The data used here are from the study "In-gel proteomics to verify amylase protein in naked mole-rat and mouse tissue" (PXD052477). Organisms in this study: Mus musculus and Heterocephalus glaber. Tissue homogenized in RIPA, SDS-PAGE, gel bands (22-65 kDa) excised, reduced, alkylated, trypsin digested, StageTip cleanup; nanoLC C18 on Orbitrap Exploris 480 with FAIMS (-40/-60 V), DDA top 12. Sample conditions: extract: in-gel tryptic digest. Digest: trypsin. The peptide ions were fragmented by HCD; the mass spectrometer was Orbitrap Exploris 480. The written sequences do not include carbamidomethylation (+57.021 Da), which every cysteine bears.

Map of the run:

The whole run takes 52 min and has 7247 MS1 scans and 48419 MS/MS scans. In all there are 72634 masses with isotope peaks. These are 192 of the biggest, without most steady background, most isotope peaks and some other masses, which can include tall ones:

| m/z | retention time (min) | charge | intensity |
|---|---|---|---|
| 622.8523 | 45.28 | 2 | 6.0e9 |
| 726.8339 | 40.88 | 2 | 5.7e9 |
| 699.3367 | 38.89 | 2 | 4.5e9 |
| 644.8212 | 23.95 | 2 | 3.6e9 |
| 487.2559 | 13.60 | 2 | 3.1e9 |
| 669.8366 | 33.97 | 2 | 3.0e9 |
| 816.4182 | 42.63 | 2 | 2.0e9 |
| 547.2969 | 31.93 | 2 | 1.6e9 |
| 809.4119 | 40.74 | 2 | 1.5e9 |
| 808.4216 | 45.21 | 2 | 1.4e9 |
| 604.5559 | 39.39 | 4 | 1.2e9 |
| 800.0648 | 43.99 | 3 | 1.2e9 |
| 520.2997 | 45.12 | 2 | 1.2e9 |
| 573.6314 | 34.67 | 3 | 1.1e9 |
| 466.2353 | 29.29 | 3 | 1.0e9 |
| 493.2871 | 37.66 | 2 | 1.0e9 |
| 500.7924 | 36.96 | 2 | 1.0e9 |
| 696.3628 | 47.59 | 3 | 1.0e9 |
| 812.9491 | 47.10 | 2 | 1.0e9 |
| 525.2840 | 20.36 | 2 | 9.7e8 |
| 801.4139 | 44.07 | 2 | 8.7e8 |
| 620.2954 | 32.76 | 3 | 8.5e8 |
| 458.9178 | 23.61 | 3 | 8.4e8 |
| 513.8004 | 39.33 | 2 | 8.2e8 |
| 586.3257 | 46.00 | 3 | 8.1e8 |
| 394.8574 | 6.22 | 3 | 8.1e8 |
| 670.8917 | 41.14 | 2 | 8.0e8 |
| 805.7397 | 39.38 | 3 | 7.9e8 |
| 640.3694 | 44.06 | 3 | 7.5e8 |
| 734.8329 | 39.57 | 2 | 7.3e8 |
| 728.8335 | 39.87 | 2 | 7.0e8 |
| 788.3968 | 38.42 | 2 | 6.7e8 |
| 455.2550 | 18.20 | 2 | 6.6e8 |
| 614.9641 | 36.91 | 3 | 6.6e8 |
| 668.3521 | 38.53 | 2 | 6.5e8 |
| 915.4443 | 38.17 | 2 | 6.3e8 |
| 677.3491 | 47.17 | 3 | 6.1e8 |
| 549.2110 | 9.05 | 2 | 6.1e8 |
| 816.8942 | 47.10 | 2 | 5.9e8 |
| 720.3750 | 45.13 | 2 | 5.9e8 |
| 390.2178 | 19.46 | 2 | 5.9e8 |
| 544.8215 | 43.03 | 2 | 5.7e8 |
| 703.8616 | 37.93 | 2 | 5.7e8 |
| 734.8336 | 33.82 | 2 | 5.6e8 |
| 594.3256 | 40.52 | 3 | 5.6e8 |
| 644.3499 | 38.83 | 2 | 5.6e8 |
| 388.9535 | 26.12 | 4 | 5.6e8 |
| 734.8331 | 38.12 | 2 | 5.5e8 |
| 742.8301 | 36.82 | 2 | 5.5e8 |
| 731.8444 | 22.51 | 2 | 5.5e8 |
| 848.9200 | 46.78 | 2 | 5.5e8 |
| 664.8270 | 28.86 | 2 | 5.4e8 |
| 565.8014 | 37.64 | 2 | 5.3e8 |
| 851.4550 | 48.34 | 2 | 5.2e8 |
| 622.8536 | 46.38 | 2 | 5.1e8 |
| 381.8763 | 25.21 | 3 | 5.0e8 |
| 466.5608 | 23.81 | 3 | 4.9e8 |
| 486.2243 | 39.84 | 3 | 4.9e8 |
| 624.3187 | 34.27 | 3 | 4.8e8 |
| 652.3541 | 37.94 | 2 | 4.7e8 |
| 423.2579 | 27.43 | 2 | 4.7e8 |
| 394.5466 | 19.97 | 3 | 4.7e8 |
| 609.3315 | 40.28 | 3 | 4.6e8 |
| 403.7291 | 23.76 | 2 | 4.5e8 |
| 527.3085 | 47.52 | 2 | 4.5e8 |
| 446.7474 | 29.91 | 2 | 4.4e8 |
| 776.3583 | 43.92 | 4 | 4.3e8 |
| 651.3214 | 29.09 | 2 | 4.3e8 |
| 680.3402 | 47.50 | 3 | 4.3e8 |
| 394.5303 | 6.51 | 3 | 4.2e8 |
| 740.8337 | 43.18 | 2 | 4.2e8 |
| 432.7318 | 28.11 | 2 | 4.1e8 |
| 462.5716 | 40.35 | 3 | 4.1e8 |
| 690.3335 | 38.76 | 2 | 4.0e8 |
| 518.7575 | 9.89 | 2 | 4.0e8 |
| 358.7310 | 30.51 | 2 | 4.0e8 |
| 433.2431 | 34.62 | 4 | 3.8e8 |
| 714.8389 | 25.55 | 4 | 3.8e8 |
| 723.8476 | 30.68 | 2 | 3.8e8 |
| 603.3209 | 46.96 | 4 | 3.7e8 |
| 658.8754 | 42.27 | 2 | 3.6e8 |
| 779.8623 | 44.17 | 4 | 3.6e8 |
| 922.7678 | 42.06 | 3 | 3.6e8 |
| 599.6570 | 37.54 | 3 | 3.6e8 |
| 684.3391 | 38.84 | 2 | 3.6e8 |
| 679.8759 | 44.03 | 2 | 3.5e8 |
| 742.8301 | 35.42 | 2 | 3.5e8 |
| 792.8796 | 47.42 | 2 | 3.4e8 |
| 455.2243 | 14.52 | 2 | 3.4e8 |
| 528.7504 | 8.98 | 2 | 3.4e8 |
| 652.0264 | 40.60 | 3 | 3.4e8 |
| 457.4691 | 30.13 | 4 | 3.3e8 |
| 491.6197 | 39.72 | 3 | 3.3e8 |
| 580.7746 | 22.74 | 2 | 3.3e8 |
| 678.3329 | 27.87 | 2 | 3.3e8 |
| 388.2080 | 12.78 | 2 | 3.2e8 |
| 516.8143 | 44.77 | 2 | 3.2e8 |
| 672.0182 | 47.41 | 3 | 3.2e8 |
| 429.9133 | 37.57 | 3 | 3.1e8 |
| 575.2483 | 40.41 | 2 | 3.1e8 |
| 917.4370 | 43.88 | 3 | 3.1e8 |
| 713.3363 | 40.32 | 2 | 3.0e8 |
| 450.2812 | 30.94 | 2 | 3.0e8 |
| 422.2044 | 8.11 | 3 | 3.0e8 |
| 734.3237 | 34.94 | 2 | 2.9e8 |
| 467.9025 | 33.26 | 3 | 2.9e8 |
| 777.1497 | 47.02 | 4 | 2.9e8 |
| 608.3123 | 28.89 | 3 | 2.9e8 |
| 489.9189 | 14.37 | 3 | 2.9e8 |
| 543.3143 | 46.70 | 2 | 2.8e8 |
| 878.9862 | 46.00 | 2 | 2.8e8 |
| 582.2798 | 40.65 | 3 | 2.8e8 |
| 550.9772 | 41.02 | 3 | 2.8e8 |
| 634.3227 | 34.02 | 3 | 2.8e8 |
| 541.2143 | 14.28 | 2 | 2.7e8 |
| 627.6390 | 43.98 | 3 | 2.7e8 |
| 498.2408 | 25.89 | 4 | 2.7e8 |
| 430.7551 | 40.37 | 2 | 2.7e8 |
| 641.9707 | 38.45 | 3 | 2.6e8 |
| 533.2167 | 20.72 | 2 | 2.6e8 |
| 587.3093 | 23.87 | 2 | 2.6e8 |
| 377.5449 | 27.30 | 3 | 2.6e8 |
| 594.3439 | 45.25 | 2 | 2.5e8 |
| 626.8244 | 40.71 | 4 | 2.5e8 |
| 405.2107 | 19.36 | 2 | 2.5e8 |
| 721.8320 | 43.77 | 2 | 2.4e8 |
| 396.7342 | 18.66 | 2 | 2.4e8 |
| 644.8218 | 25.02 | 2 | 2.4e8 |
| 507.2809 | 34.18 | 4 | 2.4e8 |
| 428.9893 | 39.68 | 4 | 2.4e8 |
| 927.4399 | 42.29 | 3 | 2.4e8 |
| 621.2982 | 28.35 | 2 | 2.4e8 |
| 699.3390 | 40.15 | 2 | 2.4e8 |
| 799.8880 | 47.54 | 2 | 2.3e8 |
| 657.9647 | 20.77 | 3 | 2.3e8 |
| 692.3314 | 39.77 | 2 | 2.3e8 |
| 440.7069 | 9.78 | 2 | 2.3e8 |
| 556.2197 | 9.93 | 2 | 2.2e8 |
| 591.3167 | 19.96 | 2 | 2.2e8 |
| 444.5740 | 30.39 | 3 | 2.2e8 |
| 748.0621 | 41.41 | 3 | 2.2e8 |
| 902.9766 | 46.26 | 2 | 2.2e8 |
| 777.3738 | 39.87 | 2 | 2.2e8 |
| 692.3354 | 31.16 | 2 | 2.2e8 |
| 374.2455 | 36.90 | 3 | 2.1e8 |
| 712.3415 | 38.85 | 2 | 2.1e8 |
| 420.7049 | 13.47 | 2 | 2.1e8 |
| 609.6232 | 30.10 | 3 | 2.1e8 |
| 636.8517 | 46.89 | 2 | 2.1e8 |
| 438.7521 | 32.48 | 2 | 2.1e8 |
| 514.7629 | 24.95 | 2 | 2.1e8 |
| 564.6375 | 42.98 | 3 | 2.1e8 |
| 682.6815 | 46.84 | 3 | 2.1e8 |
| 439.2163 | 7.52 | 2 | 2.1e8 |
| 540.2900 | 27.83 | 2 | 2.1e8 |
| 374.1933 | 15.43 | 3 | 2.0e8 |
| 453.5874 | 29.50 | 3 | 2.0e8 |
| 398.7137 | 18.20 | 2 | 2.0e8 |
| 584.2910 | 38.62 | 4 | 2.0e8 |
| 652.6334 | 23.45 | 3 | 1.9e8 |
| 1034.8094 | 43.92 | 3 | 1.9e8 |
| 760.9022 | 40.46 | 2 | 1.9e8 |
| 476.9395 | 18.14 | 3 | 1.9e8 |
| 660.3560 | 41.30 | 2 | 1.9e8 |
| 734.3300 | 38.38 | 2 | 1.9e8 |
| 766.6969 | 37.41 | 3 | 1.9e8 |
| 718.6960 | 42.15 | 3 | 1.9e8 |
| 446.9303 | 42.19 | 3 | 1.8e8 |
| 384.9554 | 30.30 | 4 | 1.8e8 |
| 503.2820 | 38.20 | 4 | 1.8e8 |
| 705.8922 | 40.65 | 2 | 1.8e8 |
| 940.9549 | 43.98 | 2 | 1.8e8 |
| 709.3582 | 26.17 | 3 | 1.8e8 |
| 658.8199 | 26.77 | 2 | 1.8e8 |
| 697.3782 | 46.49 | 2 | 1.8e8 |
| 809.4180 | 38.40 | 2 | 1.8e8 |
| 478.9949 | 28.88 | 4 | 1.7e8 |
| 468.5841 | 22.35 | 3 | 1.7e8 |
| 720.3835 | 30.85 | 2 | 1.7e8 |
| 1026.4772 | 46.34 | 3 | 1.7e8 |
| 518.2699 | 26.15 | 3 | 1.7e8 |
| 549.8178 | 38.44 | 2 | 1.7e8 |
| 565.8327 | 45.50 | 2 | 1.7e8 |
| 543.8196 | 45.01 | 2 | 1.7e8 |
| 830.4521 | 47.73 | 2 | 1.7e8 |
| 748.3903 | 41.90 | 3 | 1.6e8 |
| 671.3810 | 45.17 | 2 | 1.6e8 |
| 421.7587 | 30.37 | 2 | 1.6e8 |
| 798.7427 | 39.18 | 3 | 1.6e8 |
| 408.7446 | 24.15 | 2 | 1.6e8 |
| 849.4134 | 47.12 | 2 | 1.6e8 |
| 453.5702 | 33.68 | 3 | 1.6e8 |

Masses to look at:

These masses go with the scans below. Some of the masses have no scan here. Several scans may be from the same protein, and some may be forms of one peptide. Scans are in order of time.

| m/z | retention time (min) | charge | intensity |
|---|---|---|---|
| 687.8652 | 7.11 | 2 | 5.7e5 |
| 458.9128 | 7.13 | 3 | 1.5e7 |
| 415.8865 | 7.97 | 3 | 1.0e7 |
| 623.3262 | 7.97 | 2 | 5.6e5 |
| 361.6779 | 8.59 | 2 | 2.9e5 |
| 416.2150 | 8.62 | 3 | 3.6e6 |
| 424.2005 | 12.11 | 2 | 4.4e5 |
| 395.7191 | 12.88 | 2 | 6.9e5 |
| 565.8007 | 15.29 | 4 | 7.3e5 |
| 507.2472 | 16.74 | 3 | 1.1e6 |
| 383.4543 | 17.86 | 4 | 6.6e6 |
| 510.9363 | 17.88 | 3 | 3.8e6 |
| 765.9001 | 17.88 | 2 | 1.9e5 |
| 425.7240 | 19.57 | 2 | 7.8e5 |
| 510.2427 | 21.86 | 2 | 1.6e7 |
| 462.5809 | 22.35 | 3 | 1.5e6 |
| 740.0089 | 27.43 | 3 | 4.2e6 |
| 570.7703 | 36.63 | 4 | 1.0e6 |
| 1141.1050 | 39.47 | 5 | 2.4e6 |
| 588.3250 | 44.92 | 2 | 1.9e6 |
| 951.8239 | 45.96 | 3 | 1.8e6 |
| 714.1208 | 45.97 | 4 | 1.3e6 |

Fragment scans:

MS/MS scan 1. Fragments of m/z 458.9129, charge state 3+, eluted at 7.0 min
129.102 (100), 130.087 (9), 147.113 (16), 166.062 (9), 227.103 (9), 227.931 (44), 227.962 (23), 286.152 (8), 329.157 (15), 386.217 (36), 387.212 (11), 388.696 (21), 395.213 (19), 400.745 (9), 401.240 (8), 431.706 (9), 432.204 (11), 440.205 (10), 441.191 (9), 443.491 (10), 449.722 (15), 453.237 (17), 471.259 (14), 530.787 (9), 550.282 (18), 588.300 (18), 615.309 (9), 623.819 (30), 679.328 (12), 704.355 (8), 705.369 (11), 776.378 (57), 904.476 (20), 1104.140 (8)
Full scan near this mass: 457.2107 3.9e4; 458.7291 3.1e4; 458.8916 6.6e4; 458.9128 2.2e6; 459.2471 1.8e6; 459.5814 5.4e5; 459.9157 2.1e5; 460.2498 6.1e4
Interpreted peaks: 147.113 y1, 550.282 y5, 679.328 y6, 776.378 y7, 388.696 y7(2+), 904.476 y8, 530.787 y10(2+), 588.300 y11(2+), 623.819 y12(2+), 471.259 b5, 129.102 y1-18, 130.087 y1-17, 615.309 y12-17(2+), 453.237 p-17(3+), 227.103 internal PQ[Deamidated]
Match: KADGVKPQ[Deamidated]TNSTK (high, 98%)

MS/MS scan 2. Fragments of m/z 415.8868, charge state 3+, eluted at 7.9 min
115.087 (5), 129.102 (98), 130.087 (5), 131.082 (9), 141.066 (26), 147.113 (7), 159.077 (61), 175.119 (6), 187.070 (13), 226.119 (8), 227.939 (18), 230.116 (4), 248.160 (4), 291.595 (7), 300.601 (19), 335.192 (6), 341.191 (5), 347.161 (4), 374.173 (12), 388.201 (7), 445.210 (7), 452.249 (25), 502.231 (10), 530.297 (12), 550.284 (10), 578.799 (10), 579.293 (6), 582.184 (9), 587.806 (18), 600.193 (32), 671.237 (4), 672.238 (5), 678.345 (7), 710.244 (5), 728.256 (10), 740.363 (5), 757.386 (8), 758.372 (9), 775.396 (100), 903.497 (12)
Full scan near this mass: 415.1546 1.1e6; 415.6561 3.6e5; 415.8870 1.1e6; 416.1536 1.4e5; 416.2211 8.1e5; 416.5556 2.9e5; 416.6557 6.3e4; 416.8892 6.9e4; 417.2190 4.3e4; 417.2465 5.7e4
Relative to scan 1, the neutral mass is about 129.08 Da lighter. Recurring here: that scan's y1 and y5. Shifted by that mass: that scan's y8 to 775.396 (y7 here).
Interpreted peaks: 147.113 y1, 248.160 y2, 335.192 y3, 550.284 y5, 678.345 y6, 775.396 y7, 388.201 y7(2+), 903.497 y8, 452.249 y8(2+), 530.297 y10(2+), 587.806 y11(2+), 187.070 b2, 129.102 y1-18, 130.087 y1-17, 757.386 y7-18, 758.372 y7-17, 578.799 y11-18(2+), 579.293 y11-17(2+), 159.077 a2, 226.119 internal PQ, 230.116 internal QT
Match: ADGVKPQTNSTK (high, 99%)

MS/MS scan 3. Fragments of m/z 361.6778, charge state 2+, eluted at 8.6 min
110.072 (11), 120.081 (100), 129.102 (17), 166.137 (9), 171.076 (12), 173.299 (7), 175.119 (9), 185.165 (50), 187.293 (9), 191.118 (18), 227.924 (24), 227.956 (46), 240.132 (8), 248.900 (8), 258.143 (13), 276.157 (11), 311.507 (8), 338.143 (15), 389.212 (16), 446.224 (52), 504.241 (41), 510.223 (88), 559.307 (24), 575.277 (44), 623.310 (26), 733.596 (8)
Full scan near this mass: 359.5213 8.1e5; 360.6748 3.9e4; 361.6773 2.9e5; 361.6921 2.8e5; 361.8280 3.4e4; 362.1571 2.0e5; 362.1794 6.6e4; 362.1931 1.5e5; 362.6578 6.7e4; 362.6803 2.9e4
Interpreted peaks: 389.212 y4, 504.241 y5, 575.277 y6, 129.102 y1-18, 258.143 y2-17, 191.118 a2, 120.081 F immonium
Match: FADGGQK (fairly high, 95%)

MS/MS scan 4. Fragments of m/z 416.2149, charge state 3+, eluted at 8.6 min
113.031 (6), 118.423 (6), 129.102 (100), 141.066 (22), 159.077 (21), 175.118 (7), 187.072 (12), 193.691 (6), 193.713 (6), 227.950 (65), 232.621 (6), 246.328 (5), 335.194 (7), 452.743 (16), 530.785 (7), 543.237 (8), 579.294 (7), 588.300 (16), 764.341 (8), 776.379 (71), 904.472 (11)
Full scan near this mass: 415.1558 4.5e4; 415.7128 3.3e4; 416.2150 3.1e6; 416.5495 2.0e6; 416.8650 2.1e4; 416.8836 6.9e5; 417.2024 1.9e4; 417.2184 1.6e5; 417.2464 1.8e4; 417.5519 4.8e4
Relative to scan 2, the neutral mass is about 0.98 Da heavier. Recurring here: scan 2's b2 and y3. Moved by the same mass, divided by the ion's charge: scan 2's y7 to 776.379, y8 to 904.472, y8(2+) to 452.743, y10(2+) to 530.785, y11(2+) to 588.300.
Interpreted peaks: 335.194 y3, 776.379 y7, 904.472 y8, 452.743 y8(2+), 530.785 y10(2+), 588.300 y11(2+), 187.072 b2, 129.102 y1-18, 579.294 y11-18(2+), 159.077 a2
Match: ADGVKPQTN[Deamidated]STK (low, 55%); or ADGVKPQ[Deamidated]TNSTK (very low, 30%)
Too few site-determining ions to place the modification firmly.

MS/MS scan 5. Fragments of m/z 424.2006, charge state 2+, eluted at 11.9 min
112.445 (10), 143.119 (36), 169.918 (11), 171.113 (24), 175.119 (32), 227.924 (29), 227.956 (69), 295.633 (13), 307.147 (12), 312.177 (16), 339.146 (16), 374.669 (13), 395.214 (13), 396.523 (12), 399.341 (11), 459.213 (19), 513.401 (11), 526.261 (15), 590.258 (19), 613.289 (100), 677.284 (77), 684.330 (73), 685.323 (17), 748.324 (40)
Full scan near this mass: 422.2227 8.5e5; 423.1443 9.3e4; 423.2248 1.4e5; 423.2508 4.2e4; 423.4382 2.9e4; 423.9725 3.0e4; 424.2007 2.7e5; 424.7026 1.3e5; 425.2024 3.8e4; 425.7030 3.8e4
Interpreted peaks: 175.119 y1, 312.177 y2, 459.213 y3, 590.258 y4, 295.633 y4(2+), 677.284 y5, 339.146 y5(2+), 748.324 y6, 374.669 y6(2+), 171.113 b2, 395.214 y3-64, 613.289 y5-64, 307.147 y5-64(2+), 143.119 a2
Match: VASMM[Oxidation]HR (high, 98%)

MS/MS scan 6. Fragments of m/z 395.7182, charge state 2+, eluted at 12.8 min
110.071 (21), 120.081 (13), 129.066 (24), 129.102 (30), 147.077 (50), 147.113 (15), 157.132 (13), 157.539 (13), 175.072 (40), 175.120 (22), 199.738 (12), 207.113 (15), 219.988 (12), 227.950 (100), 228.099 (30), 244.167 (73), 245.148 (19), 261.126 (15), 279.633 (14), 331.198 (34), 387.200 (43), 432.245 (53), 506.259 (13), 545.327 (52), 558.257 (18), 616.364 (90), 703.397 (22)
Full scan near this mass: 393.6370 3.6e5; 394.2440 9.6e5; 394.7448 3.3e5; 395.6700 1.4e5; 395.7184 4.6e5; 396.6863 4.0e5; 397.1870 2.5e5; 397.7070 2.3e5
Interpreted peaks: 147.113 y1, 244.167 y2, 331.198 y3, 432.245 y4, 545.327 y5, 616.364 y6, 703.397 y7, 175.072 b2, 129.102 y1-18, 228.099 b3-18, 147.077 a2, 387.200 p-17(2+)
Match: SSAITSPK (high, 99%)

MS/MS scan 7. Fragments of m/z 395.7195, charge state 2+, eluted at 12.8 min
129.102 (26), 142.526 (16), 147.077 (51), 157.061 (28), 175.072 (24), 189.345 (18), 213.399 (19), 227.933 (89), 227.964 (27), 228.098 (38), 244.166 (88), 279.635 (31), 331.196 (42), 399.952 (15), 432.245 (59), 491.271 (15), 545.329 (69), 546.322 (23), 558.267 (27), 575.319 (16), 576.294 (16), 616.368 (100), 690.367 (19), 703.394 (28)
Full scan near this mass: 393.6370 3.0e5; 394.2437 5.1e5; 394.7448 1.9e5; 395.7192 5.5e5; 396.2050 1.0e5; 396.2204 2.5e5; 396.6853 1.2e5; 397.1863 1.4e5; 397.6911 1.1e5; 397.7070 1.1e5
Same precursor as scan 6 and at about the same time. Shared peaks include scan 6's b2, y2, y3, y4, y5, y6 and y7.
Interpreted peaks: 244.166 y2, 331.196 y3, 432.245 y4, 545.329 y5, 616.368 y6, 703.394 y7, 175.072 b2, 129.102 y1-18, 157.061 b2-18, 228.098 b3-18, 147.077 a2
Match: SSAITSPK (high, 99%)

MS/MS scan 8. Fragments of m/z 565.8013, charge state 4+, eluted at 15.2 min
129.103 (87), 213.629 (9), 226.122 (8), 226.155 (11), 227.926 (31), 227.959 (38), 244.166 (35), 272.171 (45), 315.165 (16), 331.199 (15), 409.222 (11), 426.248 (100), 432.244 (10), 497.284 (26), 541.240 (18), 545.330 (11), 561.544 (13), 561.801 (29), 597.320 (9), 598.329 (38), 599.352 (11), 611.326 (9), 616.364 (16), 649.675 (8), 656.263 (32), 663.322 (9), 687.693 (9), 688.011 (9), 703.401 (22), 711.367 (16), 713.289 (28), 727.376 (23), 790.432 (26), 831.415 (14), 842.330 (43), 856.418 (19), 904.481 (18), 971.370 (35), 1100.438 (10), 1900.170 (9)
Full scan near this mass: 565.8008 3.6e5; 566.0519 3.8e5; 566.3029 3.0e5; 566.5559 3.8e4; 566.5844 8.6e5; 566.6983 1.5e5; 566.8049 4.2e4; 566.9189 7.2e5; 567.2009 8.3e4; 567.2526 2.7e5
Interpreted peaks: 244.166 y2, 331.199 y3, 432.244 y4, 545.330 y5, 616.364 y6, 703.401 y7, 790.432 y8, 904.481 y9, 831.415 y16(2+), 597.320 y17(3+), 687.693 y20(3+), 711.367 y21(3+), 315.165 b3, 599.352 b6, 129.103 y1-18, 226.155 y2-18, 727.376 b14-17(2+), 561.544 p-17(4+)
Match: KADGVKPQTN[Deamidated]STKNSSAITSPK (low, 50%); or KADGVKPQ[Deamidated]TNSTKNSSAITSPK (very low, 35%); or KADGVKPQTNSTKN[Deamidated]SSAITSPK (very low, 5%)
Too few site-determining ions to place the modification firmly.

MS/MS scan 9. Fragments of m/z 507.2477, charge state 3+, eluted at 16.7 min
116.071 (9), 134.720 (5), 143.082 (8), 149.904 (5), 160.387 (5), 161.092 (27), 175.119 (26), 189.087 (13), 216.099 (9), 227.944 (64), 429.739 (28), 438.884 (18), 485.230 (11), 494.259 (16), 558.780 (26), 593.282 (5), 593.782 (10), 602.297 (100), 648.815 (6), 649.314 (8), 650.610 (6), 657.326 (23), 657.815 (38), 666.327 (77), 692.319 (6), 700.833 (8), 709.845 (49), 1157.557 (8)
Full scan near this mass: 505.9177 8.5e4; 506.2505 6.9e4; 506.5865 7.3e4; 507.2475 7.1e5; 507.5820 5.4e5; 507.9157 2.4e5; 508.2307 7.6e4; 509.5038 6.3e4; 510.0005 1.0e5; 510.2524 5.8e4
Interpreted peaks: 175.119 y1, 429.739 y6(2+), 494.259 y7(2+), 558.780 y8(2+), 602.297 y9(2+), 666.327 y10(2+), 709.845 y11(2+), 189.087 b2, 485.230 y3-17, 593.782 y9-17(2+), 657.326 y10-18(2+), 657.815 y10-17(2+), 700.833 y11-18(2+), 161.092 a2, 216.099 internal SQ
Match: TSQSEETRVW[Trp->Kynurenin]HR (fairly high, 85%)

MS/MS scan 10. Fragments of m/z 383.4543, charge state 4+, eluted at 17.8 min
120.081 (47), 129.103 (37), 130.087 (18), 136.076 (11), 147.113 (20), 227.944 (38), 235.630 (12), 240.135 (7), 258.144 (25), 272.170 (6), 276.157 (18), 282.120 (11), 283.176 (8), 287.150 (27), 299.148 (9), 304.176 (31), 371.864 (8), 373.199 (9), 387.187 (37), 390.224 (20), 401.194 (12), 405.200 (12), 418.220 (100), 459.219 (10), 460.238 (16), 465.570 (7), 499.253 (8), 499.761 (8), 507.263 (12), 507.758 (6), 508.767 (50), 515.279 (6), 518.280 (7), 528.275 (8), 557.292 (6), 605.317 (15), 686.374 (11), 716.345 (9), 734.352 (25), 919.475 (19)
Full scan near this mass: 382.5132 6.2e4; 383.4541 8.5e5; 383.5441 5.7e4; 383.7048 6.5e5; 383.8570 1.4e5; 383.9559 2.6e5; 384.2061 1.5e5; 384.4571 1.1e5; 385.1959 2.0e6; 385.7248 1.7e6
Interpreted peaks: 147.113 y1, 276.157 y2, 405.200 y3, 518.280 y4, 605.317 y5, 734.352 y6, 919.475 y8, 460.238 y8(2+), 508.767 y9(2+), 557.292 y10(2+), 371.864 y10(3+), 304.176 b2, 418.220 b3, 515.279 b4, 258.144 b4(2+), 507.263 b9(2+), 129.103 y1-18, 130.087 y1-17, 387.187 y3-18, 716.345 y6-18, 499.761 y9-18(2+), 287.150 b2-17, 401.194 b3-17, 390.224 a3, 283.176 internal PGK, 499.253 internal PGKES, 120.081 F immonium
Match: FRNPPGKESLEEK (high, 99%)

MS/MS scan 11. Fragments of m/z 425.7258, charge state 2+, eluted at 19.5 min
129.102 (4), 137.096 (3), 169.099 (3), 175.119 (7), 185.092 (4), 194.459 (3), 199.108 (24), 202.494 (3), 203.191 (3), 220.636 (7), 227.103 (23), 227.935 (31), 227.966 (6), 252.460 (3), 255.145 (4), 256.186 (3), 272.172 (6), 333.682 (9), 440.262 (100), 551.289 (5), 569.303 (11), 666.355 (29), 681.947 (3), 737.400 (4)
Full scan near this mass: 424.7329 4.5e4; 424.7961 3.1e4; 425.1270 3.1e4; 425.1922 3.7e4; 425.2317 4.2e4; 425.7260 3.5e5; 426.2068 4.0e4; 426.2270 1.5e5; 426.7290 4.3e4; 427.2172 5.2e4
Interpreted peaks: 175.119 y1, 272.172 y2, 440.262 y4, 220.636 y4(2+), 569.303 y5, 666.355 y6, 333.682 y6(2+), 737.400 y7, 185.092 b2, 255.145 y2-17, 551.289 y5-18, 169.099 internal AP, 199.108 internal PE-28, 227.103 internal PE
Match: [Acetyl]-AAPEPAPR (high, 99%)

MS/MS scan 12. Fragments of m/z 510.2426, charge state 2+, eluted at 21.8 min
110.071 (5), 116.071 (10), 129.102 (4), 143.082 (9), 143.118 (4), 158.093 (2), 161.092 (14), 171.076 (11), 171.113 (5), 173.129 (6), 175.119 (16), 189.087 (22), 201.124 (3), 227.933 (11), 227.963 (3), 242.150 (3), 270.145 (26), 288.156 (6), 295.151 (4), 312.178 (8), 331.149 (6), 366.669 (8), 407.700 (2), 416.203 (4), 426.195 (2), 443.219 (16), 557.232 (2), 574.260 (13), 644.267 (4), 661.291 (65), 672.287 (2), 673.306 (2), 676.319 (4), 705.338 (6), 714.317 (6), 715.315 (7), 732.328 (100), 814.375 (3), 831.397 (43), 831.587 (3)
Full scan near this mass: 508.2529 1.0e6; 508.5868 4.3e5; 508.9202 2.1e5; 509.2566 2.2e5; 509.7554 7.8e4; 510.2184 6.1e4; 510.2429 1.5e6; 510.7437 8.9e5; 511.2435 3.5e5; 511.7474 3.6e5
Interpreted peaks: 175.119 y1, 312.178 y2, 443.219 y3, 574.260 y4, 661.291 y5, 331.149 y5(2+), 732.328 y6, 366.669 y6(2+), 831.397 y7, 416.203 y7(2+), 189.087 b2, 288.156 b3, 158.093 y1-17, 295.151 y2-17, 426.195 y3-17, 557.232 y4-17, 644.267 y5-17, 714.317 y6-18, 814.375 y7-17, 171.076 b2-18, 270.145 b3-18, 161.092 a2, 143.118 internal VA-28, 171.113 internal VA, 173.129 internal TV-28, 201.124 internal TV, 110.071 H immonium
Match: STVASMMHR (high, 99%)

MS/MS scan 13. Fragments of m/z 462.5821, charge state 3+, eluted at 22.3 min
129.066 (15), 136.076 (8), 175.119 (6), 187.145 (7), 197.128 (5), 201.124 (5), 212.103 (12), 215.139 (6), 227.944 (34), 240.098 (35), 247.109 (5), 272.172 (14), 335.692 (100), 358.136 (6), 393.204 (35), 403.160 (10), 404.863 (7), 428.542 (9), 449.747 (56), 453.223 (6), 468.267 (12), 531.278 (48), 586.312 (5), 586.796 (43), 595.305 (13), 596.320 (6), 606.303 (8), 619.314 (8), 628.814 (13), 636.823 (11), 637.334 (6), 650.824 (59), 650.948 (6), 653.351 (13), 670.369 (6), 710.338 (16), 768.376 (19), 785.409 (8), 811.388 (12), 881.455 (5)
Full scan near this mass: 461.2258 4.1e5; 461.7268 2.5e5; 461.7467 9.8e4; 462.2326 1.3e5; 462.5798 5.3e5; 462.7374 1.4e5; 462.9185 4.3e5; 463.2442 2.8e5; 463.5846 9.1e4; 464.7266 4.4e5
Interpreted peaks: 175.119 y1, 272.172 y2, 670.369 y6, 335.692 y6(2+), 785.409 y7, 393.204 y7(2+), 449.747 y8(2+), 531.278 y9(2+), 595.305 y10(2+), 636.823 y11(2+), 197.128 b2, 606.303 b11(2+), 468.267 y4-17, 596.320 y5-17, 653.351 y6-17, 768.376 y7-17, 881.455 y8-17, 586.312 y10-18(2+), 586.796 y10-17(2+), 212.103 internal T[Dehydrated]Q, 358.136 internal DGQG, 136.076 Y immonium
Match: LT[Dehydrated]QYIDGQGRPR (fairly high, 90%)

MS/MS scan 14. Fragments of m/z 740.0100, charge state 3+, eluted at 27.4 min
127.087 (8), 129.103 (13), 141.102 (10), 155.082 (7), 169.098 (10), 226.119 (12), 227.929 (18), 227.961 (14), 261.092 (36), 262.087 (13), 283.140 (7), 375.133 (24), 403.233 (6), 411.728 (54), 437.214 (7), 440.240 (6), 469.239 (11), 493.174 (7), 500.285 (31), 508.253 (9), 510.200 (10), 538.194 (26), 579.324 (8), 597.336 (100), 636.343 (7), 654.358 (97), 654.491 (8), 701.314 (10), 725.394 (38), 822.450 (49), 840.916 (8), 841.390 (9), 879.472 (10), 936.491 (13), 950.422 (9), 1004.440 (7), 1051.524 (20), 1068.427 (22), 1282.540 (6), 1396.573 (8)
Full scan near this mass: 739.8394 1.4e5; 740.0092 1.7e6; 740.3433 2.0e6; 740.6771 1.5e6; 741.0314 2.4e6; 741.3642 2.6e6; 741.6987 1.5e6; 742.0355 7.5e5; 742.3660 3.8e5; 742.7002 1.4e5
Interpreted peaks: 403.233 y5, 500.285 y6, 597.336 y7, 654.358 y8, 725.394 y9, 822.450 y10, 411.728 y10(2+), 879.472 y11, 440.240 y11(2+), 936.491 y12, 1051.524 y13, 840.916 y19(2+), 261.092 b2, 375.133 b3, 538.194 b4, 1068.427 b9, 1282.540 b11, 1396.573 b13, 129.103 y1-18, 1004.440 b9-64, 510.200 a4, 127.087 internal GP-28, 141.102 internal PA-28, 155.082 internal GP, 169.098 internal PA, 226.119 internal GPA, 262.087 internal M[Oxidation]N, 283.140 internal GGPA
Match: [Acetyl]-AM[Oxidation]NYSAKDEVDGGPAGPPGGAAK (high, 99%)

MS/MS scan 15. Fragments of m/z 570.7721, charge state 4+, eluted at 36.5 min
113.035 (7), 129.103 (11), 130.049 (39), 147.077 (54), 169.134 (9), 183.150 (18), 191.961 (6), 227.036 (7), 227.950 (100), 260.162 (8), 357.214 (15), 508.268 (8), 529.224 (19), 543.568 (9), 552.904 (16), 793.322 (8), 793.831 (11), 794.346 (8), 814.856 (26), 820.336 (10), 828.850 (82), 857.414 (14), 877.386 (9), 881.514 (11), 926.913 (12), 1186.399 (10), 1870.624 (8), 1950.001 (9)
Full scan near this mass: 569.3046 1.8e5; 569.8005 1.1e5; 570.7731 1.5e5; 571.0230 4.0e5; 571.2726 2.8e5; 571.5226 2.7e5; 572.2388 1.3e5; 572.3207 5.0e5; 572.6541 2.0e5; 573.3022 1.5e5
Interpreted peaks: 147.077 y1, 260.162 y2, 357.214 y3, 529.224 b13(3+), 828.850 b14(2+), 552.904 b14(3+), 877.386 b15(2+), 926.913 b16(2+), 130.049 y1-17, 820.336 b14-17(2+)
Match: DGKW[Dioxidation]QNVHFHCSGAPVAPLQ (very low, 30%)

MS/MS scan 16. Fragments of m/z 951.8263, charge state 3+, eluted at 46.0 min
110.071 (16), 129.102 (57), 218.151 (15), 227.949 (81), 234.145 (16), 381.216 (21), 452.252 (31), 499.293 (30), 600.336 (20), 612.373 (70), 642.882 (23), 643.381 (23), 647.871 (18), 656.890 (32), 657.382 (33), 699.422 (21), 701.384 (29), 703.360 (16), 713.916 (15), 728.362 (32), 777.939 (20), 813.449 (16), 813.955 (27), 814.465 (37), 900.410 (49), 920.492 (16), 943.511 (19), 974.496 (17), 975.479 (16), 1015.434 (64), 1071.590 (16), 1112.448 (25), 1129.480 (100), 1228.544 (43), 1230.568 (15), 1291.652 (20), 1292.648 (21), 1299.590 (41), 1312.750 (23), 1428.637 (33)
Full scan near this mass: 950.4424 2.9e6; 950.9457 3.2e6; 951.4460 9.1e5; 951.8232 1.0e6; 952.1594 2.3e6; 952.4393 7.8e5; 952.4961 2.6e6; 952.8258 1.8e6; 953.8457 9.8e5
Interpreted peaks: 218.151 y2, 381.216 y3, 452.252 y4, 728.362 y6, 900.410 y8, 1015.434 y9, 1129.480 y10, 1228.544 y11, 1299.590 y12, 1428.637 y13, 499.293 b4, 612.373 b5, 1071.590 b9, 600.336 b10(2+), 1312.750 b11, 656.890 b11(2+), 777.939 b13(2+), 813.449 b14(2+), 129.102 y1-18, 1112.448 y10-17, 647.871 b11-18(2+), 813.955 b14(2+) iso1
Match: KQEIIKTTEQLIEAVNN[Deamidated]GDFEAYAK (high, 98%)

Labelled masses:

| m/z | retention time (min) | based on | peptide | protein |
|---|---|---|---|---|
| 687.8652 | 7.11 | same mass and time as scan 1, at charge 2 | KADGVKPQ[Deamidated]TNSTK | Camk2b |
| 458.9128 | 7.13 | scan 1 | KADGVKPQ[Deamidated]TNSTK | Camk2b |
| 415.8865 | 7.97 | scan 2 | ADGVKPQTNSTK | Camk2b |
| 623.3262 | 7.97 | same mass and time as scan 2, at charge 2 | ADGVKPQTNSTK | Camk2b |
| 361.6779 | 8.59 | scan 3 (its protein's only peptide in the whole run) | FADGGQK | Rbms1 (or a close relative) (rests on one peptide) |
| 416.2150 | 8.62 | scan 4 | ADGVKPQTN[Deamidated]STK (site uncertain) | Camk2b |
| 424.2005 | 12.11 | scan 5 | VASMM[Oxidation]HR | Camk2b (or a close relative) |
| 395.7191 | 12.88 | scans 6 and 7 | SSAITSPK | Camk2b |
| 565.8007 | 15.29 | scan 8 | KADGVKPQTN[Deamidated]STKNSSAITSPK (site uncertain) | Camk2b |
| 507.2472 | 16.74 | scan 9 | TSQSEETRVW[Trp->Kynurenin]HR | Camk2b (or a close relative) |
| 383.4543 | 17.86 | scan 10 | FRNPPGKESLEEK | Tmem30a |
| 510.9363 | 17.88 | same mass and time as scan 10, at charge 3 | FRNPPGKESLEEK | Tmem30a |
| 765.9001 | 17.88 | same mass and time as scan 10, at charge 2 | FRNPPGKESLEEK | Tmem30a |
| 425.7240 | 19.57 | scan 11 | [Acetyl]-AAPEPAPR | NRBP2 |
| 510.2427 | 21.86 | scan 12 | STVASMMHR | Camk2b (or a close relative) |
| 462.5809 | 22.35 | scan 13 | LT[Dehydrated]QYIDGQGRPR | Camk2b (or a close relative) |
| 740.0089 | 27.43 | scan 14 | [Acetyl]-AM[Oxidation]NYSAKDEVDGGPAGPPGGAAK | Tmem30a |
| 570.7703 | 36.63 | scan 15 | DGKW[Dioxidation]QNVHFHCSGAPVAPLQ (only a guess) | Camk2b, if the peptide is right |
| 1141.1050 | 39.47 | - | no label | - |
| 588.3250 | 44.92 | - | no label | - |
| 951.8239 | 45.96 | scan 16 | KQEIIKTTEQLIEAVNN[Deamidated]GDFEAYAK | Camk2b |
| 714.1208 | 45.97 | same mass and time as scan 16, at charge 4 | KQEIIKTTEQLIEAVNN[Deamidated]GDFEAYAK | Camk2b |

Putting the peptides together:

- Scans 1, 2, 4, 5, 6, 7, 8, 9, 12, 13 and 16: 9 peptides of Calcium/calmodulin-dependent protein kinase type II subunit beta (Camk2b, P28652, Mus musculus). These scans cover residues 276-284, 348-369, 411-435 and 498-521 of its 542 residues. 4 of the peptides could also come from a close relative. Scan 15 may belong here too.
- Scans 10 and 14: 2 peptides of Cell cycle control protein 50A (Tmem30a, Q8VEK0, Mus musculus). These scans cover residues 2-24 and 216-228 of its 364 residues.